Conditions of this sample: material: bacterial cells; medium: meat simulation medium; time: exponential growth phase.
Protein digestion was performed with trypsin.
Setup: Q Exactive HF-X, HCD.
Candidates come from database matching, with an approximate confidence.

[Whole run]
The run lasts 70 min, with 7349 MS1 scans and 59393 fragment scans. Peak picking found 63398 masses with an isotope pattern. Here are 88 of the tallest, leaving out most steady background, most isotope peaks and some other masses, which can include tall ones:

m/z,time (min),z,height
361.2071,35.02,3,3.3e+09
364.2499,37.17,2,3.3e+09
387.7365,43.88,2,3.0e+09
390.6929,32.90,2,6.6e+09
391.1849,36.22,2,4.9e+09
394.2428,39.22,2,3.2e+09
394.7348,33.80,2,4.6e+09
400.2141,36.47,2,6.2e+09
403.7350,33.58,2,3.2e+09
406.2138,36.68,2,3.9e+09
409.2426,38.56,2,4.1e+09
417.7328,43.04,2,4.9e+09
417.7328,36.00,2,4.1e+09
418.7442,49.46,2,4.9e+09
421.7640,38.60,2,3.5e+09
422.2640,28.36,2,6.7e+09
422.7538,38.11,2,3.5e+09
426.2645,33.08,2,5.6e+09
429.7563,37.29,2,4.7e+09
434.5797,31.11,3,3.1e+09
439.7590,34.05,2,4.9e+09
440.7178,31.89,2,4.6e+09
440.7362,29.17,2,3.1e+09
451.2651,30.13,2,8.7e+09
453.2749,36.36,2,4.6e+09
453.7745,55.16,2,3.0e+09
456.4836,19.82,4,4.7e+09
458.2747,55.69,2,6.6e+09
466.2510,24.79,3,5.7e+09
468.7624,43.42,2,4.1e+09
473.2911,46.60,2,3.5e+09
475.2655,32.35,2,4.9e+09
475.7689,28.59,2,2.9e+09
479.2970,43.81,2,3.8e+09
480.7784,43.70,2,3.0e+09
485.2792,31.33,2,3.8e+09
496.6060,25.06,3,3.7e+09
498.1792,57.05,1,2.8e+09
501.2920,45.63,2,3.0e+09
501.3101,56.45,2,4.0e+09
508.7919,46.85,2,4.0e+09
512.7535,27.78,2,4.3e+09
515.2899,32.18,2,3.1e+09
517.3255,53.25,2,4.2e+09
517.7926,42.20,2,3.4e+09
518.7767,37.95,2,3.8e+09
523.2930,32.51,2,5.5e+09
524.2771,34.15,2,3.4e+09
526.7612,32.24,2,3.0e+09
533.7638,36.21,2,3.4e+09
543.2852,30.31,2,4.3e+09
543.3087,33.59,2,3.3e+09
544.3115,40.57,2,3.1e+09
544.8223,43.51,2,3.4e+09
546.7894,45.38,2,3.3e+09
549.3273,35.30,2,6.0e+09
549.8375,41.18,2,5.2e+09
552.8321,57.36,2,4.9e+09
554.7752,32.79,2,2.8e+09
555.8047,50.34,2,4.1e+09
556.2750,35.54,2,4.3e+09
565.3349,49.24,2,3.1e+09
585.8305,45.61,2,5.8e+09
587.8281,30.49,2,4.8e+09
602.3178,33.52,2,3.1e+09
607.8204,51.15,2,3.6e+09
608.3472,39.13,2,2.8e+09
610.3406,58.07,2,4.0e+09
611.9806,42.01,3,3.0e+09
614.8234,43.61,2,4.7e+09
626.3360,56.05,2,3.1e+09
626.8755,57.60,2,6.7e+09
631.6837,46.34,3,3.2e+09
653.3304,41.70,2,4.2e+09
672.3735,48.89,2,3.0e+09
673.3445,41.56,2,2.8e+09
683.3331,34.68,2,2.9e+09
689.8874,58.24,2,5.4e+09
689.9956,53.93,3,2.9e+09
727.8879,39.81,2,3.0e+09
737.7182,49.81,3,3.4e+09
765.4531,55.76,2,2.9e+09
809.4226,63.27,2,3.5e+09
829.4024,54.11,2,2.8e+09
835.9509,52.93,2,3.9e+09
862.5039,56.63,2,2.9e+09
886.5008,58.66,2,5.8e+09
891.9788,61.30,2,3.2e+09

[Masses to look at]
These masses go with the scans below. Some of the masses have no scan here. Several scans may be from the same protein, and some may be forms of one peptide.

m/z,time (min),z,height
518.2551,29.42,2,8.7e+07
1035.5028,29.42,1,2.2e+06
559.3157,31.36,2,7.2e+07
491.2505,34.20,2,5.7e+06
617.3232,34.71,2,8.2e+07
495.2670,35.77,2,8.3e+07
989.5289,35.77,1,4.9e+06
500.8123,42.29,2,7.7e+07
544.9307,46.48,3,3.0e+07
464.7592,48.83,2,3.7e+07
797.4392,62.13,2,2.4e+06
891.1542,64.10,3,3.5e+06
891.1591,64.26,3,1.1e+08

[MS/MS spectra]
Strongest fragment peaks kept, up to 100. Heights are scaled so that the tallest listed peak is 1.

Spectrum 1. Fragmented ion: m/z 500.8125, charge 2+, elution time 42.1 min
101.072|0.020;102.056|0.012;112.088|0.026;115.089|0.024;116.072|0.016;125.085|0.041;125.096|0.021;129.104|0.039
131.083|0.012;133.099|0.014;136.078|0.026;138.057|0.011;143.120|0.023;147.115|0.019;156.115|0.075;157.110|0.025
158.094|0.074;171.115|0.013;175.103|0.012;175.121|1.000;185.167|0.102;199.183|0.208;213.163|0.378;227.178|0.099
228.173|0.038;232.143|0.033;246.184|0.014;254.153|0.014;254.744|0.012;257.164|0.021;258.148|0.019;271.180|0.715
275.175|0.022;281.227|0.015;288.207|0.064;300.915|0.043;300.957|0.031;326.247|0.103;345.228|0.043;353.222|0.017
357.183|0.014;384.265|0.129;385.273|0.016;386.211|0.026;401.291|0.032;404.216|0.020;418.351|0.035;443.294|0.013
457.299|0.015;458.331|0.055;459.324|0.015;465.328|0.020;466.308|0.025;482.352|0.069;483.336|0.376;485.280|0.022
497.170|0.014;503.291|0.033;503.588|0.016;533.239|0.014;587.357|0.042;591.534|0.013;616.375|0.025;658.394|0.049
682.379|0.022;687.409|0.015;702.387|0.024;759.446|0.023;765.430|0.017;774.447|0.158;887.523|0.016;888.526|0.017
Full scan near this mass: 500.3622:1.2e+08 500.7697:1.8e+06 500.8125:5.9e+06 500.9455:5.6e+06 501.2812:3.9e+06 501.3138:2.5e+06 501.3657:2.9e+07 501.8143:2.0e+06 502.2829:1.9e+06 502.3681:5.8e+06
Ion assignments: 101.072: imm(Q), 102.056: imm(E), 129.104: y1-H2O, 147.115: y1, 199.183: a2, 227.178: b2, 257.164: y2-H2O, 258.148: y2-NH3, 275.175: y2, 386.211: y3-H2O, 404.216: y3, 485.280: y4-H2O, 503.291: y4, 616.375: y5, 687.409: y6, 774.447: y7
Best match: LLSAIVEQK (90%)
Source protein: Proline--tRNA ligase (proS, A0ABN1PZN9)
Probably co-isolated: NKEIQETAEILGR (3+, m/z 500.95): 175.121: y1, 232.143: y2, 345.228: y3, 587.357: y5, 658.394: y6, 759.446: y7

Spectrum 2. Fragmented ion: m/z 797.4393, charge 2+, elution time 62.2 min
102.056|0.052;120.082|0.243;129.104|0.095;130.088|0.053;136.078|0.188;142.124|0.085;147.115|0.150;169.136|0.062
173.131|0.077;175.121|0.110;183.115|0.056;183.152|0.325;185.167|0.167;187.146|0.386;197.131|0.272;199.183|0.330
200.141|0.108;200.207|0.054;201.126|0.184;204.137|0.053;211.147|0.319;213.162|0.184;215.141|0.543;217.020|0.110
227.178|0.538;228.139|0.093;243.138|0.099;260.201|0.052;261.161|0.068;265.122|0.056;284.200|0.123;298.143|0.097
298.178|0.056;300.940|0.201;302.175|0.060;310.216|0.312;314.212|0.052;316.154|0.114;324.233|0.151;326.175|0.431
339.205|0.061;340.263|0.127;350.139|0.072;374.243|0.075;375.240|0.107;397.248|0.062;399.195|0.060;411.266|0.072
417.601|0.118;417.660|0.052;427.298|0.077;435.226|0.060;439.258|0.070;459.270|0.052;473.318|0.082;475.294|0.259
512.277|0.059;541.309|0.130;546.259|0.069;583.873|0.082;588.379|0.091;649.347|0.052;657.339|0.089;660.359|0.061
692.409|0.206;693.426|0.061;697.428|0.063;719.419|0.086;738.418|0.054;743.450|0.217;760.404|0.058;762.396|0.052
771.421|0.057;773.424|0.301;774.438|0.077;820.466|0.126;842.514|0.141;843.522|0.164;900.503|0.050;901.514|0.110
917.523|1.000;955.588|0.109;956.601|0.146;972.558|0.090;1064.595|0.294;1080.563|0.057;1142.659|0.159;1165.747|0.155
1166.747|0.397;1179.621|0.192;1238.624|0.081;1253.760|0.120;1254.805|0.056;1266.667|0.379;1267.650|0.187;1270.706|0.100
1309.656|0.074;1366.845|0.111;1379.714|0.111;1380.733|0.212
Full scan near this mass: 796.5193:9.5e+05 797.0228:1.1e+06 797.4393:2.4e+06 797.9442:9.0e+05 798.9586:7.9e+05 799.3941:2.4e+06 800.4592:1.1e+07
Ion assignments: 120.082: imm(F), 129.104: y1-H2O, 130.088: y1-NH3, 147.115: y1, 187.146: a2, 197.131: b2-H2O, 215.141: b2, 260.201: y2, 298.143: int(LSD-H2O), 302.175: int(TLS), 310.216: b3-H2O, 316.154: int(LSD), 350.139: int(SDF), 374.243: y3, 397.248: b4-H2O, 459.270: y8²⁺, 475.294: y4, 512.277: b5-H2O, 588.379: y5, 719.419: y6, 820.466: y7, 900.503: y8-NH3, 917.523: y8, 1064.595: y9, 1179.621: y10, 1266.667: y11
Best match: LTLSDFPTMITNLK (99%)
Source protein: Amino acid ABC transporter, amino acid-binding protein (C122C_1127, A0ABP2B0C9)

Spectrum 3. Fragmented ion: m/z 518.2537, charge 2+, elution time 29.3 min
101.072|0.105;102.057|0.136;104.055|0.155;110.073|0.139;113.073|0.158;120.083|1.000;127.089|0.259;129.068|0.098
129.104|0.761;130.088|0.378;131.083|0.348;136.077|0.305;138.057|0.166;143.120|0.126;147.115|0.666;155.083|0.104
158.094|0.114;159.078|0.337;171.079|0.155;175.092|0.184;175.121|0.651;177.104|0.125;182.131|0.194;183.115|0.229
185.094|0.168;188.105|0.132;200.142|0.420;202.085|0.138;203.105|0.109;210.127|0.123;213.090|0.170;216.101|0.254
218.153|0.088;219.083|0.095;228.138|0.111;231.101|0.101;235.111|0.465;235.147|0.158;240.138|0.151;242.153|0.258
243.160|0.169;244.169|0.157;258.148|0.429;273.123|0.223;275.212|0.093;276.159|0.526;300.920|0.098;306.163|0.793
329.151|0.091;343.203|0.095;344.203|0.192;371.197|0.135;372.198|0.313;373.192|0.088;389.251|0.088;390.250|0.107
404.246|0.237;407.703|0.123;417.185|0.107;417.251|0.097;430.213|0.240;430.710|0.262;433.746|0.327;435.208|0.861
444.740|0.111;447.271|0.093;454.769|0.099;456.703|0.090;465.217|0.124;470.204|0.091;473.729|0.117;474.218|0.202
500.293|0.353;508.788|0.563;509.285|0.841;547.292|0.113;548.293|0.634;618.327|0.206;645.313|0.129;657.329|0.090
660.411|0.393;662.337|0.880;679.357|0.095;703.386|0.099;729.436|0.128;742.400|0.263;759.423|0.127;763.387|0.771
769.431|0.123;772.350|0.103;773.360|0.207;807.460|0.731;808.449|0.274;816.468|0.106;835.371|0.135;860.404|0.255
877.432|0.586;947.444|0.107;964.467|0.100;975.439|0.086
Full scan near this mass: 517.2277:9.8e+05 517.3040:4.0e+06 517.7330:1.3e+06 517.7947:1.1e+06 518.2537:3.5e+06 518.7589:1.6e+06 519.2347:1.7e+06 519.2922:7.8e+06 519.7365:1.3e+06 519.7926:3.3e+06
Ion assignments: 102.057: imm(E), 104.055: imm(M), 131.083: a2, 158.094: y1-NH3, 159.078: b2, 175.121: y1, 273.123: b3, 306.163: y2, 373.192: y6-H2O²⁺, 430.213: y7-H2O²⁺, 430.710: y7-NH3²⁺, 435.208: y3, 470.204: b5-H2O, 473.729: y8-H2O²⁺, 474.218: y8-NH3²⁺, 548.293: y4, 645.313: y5-NH3, 662.337: y5, 763.387: y6, 860.404: y7-NH3, 877.432: y7, 947.444: y8-NH3, 964.467: y8
Best match: ASNTNIEMR (99%)
Source protein: Proline--tRNA ligase (proS, A0ABN1PZN9)

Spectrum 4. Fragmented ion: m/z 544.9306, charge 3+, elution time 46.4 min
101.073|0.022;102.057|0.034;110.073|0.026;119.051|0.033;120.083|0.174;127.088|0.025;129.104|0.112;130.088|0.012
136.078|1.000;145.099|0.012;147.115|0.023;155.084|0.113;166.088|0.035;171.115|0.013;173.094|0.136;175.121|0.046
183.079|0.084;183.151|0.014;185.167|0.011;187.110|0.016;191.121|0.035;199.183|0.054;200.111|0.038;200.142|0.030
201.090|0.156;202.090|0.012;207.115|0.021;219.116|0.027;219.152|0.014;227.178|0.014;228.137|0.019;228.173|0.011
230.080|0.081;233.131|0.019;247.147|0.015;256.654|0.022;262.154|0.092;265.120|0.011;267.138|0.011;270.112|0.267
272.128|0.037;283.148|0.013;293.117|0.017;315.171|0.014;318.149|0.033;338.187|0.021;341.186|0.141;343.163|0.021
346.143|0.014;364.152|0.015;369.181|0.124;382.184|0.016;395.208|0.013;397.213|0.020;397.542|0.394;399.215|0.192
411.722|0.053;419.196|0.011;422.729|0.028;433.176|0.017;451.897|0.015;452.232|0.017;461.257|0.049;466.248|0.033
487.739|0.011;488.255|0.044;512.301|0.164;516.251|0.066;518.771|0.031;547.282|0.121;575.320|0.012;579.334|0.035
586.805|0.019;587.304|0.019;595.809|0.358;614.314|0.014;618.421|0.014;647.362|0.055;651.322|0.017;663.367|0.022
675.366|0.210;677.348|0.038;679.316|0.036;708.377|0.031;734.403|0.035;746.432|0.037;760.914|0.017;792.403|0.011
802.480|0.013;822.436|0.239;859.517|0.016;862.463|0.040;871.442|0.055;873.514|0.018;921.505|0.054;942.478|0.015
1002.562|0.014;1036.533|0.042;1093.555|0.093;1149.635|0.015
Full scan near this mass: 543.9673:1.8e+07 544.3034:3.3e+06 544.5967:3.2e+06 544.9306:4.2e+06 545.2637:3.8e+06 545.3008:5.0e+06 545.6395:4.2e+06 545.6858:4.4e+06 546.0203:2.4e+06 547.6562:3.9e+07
Ion assignments: -
Best match: not identified

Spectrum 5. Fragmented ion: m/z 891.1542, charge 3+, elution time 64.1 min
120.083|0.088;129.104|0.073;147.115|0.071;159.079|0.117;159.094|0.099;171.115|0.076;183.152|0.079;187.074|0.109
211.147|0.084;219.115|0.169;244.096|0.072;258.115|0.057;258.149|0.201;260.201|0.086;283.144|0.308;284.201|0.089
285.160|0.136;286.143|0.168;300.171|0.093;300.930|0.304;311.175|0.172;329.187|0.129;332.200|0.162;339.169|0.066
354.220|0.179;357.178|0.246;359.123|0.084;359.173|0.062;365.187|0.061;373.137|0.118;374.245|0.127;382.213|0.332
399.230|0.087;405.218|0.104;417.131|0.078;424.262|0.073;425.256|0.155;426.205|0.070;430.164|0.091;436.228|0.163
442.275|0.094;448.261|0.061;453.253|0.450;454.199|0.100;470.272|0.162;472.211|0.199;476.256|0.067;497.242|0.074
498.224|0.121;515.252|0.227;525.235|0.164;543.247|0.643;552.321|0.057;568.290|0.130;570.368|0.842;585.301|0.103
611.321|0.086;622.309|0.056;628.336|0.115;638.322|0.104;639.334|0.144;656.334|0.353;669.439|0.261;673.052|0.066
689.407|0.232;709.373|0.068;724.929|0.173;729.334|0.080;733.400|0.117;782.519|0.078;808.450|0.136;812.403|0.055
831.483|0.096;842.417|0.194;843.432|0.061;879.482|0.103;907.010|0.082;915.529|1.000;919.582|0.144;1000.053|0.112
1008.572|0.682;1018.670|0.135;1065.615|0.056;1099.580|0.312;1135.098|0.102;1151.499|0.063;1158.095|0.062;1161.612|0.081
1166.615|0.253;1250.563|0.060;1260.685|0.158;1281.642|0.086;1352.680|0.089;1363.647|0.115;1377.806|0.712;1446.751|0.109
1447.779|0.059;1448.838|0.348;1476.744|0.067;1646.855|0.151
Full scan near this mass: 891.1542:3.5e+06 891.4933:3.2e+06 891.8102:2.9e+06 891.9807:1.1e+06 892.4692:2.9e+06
Ion assignments: 120.083: imm(F), 129.104: y1-H2O, 147.115: y1, 159.079: a2, 159.094: imm(W), 171.115: int(GL), 187.074: b2, 244.096: int(ADG), 258.115: b3, 260.201: y2, 283.144: int(PAN), 284.201: int(GLI), 285.160: int(ANV), 286.143: int(DGL), 311.175: int(PVN), 359.123: int(DADG), 373.137: b4, 374.245: y3, 382.213: int(PANV), 399.230: int(DGLI), 424.262: int(PVNI), 430.164: b5, 453.253: int(PANVA), 515.252: a6, 525.235: b6-H2O, 543.247: b6, 570.368: y5, 628.336: a7, 638.322: b7-H2O, 656.334: b7, 669.439: y6, 689.407: y12²⁺, 709.373: int(PFDVHI), 724.929: y13²⁺, 782.519: y7, 831.483: y15²⁺, 842.417: b8, 907.010: y17-NH3²⁺, 915.529: y17²⁺, 919.582: y8, 1000.053: y18-NH3²⁺, 1008.572: y18²⁺, 1377.806: y12, 1448.838: y13
Best match: ADADGLIWPANVAPFDVHIVPVNIK (99%)
Source protein: Proline--tRNA ligase (proS, A0ABN1PZN9)
Probably co-isolated: AFIVADPGMVQFGFVGK (2+, m/z 891.98): 219.115: b2, 332.200: b3, 1166.615: y11, 1281.642: y12, 1352.680: y13

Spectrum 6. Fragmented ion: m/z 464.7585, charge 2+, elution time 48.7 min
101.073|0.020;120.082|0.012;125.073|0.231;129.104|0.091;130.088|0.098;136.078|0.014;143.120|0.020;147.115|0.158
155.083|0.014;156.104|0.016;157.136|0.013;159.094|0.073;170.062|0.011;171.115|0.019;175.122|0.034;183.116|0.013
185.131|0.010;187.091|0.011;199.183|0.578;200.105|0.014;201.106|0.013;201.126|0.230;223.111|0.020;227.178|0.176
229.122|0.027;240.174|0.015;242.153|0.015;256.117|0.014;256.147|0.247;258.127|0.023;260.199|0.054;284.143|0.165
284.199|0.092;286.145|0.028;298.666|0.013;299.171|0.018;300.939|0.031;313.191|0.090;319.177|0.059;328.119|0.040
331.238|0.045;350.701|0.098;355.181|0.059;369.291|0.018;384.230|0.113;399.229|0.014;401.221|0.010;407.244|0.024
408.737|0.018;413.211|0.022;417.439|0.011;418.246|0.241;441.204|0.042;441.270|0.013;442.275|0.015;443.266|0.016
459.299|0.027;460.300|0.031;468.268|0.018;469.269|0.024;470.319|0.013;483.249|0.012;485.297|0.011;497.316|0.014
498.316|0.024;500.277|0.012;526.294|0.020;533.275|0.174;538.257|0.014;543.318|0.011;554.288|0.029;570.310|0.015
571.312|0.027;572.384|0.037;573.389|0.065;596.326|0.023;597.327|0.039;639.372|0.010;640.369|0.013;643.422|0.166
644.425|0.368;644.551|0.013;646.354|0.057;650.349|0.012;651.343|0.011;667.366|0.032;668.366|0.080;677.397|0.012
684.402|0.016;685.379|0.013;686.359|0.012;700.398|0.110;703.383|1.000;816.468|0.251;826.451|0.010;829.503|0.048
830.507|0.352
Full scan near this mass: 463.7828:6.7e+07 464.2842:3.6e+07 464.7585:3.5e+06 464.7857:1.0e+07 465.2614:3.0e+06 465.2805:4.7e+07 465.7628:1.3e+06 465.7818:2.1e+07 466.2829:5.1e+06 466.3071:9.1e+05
Ion assignments: 129.104: y1-H2O, 130.088: y1-NH3, 147.115: y1, 201.126: a2, 229.122: b2, 260.199: y2, 350.701: y6²⁺, 407.244: y7²⁺, 413.211: a4, 441.204: b4, 700.398: y6
Best match: DIPDDILK (60%)
Source protein: Citrate lyase alpha chain (C122C_1672, A0ABP2B9P1), if the peptide is right
Probably co-isolated: ILGLDVGSR (2+, m/z 465.28): 175.122: y1, 227.178: b2, 284.199: b3, 319.177: y3, 418.246: y4, 533.275: y5, 703.383: y7, 816.468: y8

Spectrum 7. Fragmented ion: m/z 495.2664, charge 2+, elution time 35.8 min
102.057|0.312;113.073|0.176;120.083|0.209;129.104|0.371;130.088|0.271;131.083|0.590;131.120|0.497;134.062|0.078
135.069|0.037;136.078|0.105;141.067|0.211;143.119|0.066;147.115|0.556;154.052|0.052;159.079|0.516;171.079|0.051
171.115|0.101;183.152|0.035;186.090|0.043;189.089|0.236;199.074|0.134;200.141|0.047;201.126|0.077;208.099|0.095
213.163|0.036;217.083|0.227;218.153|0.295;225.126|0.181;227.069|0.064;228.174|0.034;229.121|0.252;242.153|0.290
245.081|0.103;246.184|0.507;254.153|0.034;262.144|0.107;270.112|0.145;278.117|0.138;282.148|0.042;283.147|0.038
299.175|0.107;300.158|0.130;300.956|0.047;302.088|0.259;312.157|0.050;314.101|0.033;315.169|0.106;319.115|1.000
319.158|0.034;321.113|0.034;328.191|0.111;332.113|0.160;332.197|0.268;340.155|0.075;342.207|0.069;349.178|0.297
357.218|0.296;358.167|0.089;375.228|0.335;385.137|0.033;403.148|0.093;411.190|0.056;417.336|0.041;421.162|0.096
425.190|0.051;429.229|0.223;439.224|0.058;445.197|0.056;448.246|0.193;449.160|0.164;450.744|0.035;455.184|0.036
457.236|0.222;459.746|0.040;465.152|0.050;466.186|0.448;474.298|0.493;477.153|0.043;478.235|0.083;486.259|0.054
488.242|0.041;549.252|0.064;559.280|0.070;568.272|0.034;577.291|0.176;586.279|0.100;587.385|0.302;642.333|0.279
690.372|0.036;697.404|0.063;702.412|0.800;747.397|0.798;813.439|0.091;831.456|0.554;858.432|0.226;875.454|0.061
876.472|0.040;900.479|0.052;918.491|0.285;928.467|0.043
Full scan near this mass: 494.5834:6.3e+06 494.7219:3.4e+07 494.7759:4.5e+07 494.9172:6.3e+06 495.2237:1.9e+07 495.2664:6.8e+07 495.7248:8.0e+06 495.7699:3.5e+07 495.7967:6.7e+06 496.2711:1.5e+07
Ion assignments: 102.057: imm(E), 129.104: y1-H2O, 130.088: y1-NH3, 131.083: a2, 141.067: b2-H2O, 147.115: y1, 159.079: b2, 228.174: y2-H2O, 246.184: y2, 270.112: b3-H2O, 314.101: int(SED-H2O), 328.191: int(DIV), 332.113: int(SED), 340.155: int(EDI-H2O), 342.207: int(IVE), 357.218: y3-H2O, 358.167: int(EDI), 375.228: y3, 385.137: b4-H2O, 403.148: b4, 445.197: int(SEDI), 450.744: y8-H2O²⁺, 457.236: int(EDIV), 459.746: y8²⁺, 474.298: y4, 486.259: parent-H2O²⁺, 587.385: y5, 702.412: y6, 813.439: y7-H2O, 831.456: y7, 900.479: y8-H2O, 918.491: y8
Best match: ASEDIVEVK (99%)
Source protein: Proline--tRNA ligase (proS, A0ABN1PZN9)
Probably co-isolated: LQGIEVSDK (2+, m/z 494.78): 242.153: b2, 262.144: y2, 299.175: b3, 349.178: y3, 448.246: y4, 577.291: y5, 690.372: y6, 747.397: y7, 875.454: y8

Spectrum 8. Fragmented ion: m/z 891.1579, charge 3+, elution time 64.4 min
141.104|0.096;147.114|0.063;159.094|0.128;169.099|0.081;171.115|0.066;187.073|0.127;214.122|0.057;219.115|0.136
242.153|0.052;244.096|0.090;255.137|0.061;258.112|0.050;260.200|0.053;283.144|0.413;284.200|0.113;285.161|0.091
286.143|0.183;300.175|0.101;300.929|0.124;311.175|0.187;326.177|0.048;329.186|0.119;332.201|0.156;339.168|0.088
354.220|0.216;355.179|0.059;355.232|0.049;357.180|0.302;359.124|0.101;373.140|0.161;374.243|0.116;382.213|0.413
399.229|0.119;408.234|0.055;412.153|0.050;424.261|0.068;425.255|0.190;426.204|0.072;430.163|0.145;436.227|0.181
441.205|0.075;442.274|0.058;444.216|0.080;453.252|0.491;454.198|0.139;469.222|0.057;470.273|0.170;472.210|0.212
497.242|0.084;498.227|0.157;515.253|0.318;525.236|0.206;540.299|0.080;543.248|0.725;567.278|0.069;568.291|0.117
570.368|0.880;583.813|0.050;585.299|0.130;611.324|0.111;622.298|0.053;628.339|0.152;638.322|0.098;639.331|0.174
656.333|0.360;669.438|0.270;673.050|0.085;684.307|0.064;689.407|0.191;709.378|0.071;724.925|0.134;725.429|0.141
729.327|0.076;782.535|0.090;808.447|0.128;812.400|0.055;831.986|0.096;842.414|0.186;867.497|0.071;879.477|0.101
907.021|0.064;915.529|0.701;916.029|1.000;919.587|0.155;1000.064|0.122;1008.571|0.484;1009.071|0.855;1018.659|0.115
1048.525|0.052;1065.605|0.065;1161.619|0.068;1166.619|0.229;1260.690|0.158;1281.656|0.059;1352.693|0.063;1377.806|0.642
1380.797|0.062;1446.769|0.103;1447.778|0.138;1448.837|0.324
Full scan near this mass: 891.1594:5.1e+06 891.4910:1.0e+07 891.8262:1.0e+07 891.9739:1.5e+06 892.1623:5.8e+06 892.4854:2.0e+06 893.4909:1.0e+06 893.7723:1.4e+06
Same precursor as scan 5 and at about the same time. Shared peaks include that scan's y6, y8, y12, y12²⁺, y13, y13²⁺, y17²⁺ and y18²⁺.
Ion assignments: 147.114: y1, 159.094: imm(W), 187.073: b2, 244.096: int(ADG), 258.112: b3, 260.200: y2, 283.144: int(PAN), 284.200: int(GLI), 285.161: int(ANV), 286.143: int(DGL), 311.175: int(PVN), 355.179: int(WPA), 357.180: int(ADGL), 359.124: int(DADG), 373.140: b4, 374.243: y3, 382.213: int(PANV), 399.229: int(DGLI), 412.153: b5-H2O, 424.261: int(PVNI), 430.163: b5, 453.252: int(PANVA), 469.222: int(WPAN), 515.253: a6, 525.236: b6-H2O, 543.248: b6, 570.368: y5, 628.339: a7, 638.322: b7-H2O, 656.333: b7, 669.438: y6, 689.407: y12²⁺, 709.378: int(PFDVHI), 724.925: y13²⁺, 725.429: y13²⁺ isotope, 842.414: b8, 907.021: y17-NH3²⁺, 915.529: y17²⁺, 916.029: y17²⁺ isotope, 919.587: y8, 1000.064: y18-NH3²⁺, 1008.571: y18²⁺, 1009.071: y18²⁺ isotope, 1018.659: y9, 1377.806: y12, 1448.837: y13
Best match: ADADGLIWPANVAPFDVHIVPVNIK (99%)
Source protein: Proline--tRNA ligase (proS, A0ABN1PZN9)

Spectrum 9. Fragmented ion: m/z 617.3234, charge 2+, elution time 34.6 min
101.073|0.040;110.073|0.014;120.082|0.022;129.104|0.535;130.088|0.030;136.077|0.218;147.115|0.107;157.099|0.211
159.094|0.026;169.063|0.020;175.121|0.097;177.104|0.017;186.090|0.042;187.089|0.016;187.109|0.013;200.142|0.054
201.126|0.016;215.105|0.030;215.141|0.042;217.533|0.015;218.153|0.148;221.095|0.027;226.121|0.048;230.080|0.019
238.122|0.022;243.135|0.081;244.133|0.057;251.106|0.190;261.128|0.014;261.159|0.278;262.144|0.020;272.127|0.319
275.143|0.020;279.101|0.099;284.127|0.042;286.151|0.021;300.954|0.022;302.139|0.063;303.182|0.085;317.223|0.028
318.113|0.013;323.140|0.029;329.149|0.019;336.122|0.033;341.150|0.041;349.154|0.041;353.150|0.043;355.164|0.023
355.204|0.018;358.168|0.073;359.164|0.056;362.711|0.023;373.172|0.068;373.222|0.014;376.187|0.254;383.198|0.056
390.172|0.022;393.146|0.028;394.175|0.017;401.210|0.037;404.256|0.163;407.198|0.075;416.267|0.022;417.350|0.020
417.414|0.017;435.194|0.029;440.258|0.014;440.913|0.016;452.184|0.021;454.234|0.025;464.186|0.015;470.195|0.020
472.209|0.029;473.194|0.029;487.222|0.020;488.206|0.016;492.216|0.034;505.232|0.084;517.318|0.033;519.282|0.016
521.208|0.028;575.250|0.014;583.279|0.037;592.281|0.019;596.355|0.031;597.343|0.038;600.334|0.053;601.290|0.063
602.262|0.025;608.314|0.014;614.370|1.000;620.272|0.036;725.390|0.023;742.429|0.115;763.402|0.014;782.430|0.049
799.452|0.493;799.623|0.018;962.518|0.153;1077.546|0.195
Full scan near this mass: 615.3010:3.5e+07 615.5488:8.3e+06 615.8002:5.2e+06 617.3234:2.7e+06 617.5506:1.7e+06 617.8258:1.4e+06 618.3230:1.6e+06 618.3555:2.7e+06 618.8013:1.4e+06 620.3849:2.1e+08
Ion assignments: 101.073: imm(Q), 129.104: a2, 136.077: imm(Y), 157.099: b2, 175.121: y1, 186.090: int(GQ), 187.109: int(VD-CO), 215.105: int(VD), 215.141: int(TI), 221.095: int(YG), 226.121: int(QP), 244.133: a3, 251.106: int(DY-CO), 272.127: b3, 279.101: int(DY), 303.182: y2, 336.122: int(DYG), 349.154: int(YGQ), 362.711: y6-H2O²⁺, 407.198: a4, 416.267: y3, 435.194: b4, 440.258: int(QPTI), 464.186: int(DYGQ), 492.216: b5, 517.318: y4, 592.281: a6, 596.355: y5-H2O, 597.343: y5-NH3, 602.262: b6-H2O, 608.314: parent-H2O²⁺, 614.370: y5, 620.272: b6, 742.429: y6, 782.430: y7-NH3, 799.452: y7, 962.518: y8, 1077.546: y9
Best match: GVDYGQPTIQR (99%)
Source protein: Citrate lyase alpha chain (C122C_1672, A0ABP2B9P1)

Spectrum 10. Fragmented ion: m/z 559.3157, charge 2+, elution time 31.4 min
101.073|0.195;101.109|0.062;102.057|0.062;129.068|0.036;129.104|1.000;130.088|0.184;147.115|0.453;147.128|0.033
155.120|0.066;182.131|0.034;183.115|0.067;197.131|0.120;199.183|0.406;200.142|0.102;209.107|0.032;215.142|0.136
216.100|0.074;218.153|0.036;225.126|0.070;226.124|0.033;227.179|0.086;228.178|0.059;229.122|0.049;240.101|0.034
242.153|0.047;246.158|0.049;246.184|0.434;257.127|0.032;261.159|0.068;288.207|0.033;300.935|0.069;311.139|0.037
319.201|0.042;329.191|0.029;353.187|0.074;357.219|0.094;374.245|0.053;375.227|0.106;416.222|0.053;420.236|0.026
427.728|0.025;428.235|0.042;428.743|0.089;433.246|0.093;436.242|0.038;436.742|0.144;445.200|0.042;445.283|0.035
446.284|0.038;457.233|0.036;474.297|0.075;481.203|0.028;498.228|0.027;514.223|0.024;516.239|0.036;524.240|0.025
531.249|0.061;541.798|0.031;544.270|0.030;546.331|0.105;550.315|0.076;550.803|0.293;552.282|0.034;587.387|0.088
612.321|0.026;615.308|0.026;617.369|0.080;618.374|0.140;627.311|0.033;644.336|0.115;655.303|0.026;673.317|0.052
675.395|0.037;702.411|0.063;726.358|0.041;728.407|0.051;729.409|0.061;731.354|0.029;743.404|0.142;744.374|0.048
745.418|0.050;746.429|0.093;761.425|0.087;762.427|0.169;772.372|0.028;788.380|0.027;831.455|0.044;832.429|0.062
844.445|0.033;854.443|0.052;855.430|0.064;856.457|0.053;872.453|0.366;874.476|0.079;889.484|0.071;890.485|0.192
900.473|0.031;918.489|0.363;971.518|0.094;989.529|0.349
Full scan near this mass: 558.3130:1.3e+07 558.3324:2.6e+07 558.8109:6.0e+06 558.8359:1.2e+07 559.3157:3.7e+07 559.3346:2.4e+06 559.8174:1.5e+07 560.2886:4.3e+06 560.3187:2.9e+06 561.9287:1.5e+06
Against scan 7, this peptide measures about 128.10 Da heavier. Shared peaks include scan 7's y1, y2, y3, y4, y5, y6, y7 and y8. Shifted by that mass: that scan's b4 to 531.249 (b5 here).
Ion assignments: 101.109: a1, 102.057: imm(E), 129.104: y1-H2O, 130.088: y1-NH3, 147.115: y1, 182.131: b2-H2O, 183.115: b2-NH3, 200.142: b2, 246.184: y2, 357.219: y3-H2O, 375.227: y3, 416.222: b4, 445.200: int(SEDI), 457.233: int(EDIV), 474.297: y4, 514.223: b5-NH3, 531.249: b5, 550.315: parent-H2O²⁺, 550.803: parent-NH3²⁺, 587.387: y5, 627.311: b6-NH3, 644.336: b6, 702.411: y6, 743.404: b7, 831.455: y7, 854.443: b8-H2O, 855.430: b8-NH3, 872.453: b8, 900.473: y8-H2O, 918.489: y8, 971.518: b9, 989.529: y9
Best match: KASEDIVEVK (99%)
Source protein: Proline--tRNA ligase (proS, A0ABN1PZN9)
Probably co-isolated: ELQQAINTAK (2+, m/z 558.31): 218.153: y2, 319.201: y3, 433.246: y4, 546.331: y5, 617.369: y6

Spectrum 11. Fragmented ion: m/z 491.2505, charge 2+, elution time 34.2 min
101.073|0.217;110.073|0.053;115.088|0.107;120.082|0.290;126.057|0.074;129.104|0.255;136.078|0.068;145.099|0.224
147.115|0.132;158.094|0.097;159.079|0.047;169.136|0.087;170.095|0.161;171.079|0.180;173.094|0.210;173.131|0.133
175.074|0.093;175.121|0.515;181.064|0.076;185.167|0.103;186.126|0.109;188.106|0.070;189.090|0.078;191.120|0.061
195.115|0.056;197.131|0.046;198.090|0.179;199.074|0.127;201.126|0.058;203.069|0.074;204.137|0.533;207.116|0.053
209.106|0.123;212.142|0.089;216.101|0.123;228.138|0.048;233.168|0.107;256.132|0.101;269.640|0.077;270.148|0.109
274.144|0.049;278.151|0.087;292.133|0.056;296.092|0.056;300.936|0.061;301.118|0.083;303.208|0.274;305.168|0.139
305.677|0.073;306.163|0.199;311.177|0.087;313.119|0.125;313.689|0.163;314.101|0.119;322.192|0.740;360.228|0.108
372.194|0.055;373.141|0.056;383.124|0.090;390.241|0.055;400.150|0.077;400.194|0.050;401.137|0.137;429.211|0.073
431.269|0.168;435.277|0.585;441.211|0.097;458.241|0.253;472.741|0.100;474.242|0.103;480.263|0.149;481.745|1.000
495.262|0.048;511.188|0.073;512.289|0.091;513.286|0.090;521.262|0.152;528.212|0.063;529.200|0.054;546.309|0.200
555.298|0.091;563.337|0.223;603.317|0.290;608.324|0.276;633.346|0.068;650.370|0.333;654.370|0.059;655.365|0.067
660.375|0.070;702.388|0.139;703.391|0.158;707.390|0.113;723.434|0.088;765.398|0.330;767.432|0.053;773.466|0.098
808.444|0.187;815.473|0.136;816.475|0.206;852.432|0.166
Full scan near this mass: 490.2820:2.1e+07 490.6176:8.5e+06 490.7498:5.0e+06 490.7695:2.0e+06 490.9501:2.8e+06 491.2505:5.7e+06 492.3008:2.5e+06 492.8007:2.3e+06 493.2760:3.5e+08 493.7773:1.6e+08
Ion assignments: 101.073: a1, 120.082: imm(F), 158.094: y1-NH3, 175.121: y1, 188.106: a2, 198.090: b2-H2O, 199.074: b2-NH3, 216.101: b2, 305.168: y2-NH3, 313.119: b3-H2O, 314.101: b3-NH3, 322.192: y2, 400.150: b4-H2O, 401.137: b4-NH3, 435.277: y3, 481.745: parent-H2O²⁺, 528.212: b5-H2O, 529.200: b5-NH3, 546.309: y4-NH3, 563.337: y4, 633.346: y5-NH3, 650.370: y5, 765.398: y6, 852.432: y7
Best match: QSDSQIFR isolated at M+1 (99%)
Source protein: Citrate lyase alpha chain (C122C_1672, A0ABP2B9P1)

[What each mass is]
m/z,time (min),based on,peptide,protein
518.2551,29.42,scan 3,ASNTNIEMR,proS
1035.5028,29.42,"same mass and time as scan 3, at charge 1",ASNTNIEMR,proS
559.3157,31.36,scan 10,KASEDIVEVK,proS
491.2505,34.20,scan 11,QSDSQIFR isolated at M+1,Citrate lyase alpha chain (A0ABP2B9P1)
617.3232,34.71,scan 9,GVDYGQPTIQR,Citrate lyase alpha chain (A0ABP2B9P1)
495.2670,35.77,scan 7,ASEDIVEVK,proS
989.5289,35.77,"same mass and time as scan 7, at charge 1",ASEDIVEVK,proS
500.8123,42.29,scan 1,LLSAIVEQK,proS
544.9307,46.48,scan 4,unknown,-
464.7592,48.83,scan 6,DIPDDILK (uncertain),"Citrate lyase alpha chain (A0ABP2B9P1), if the peptide is right"
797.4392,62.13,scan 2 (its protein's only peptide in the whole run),LTLSDFPTMITNLK,"Amino acid ABC transporter, amino acid-binding protein (A0ABP2B0C9) (rests on one peptide)"
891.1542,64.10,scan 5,ADADGLIWPANVAPFDVHIVPVNIK,proS
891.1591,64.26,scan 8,ADADGLIWPANVAPFDVHIVPVNIK,proS

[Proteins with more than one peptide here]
- Scans 1, 3, 5, 7, 8 and 10: 5 peptides of Proline--tRNA ligase (proS, A0ABN1PZN9). These scans cover residues 450-483, 535-544 and 547-555 of its 571 residues.
- Scans 9 and 11: 2 peptides of Citrate lyase alpha chain (C122C_1672, A0ABP2B9P1). These scans cover residues 16-34 of its 511 residues. Scan 6 may belong here too.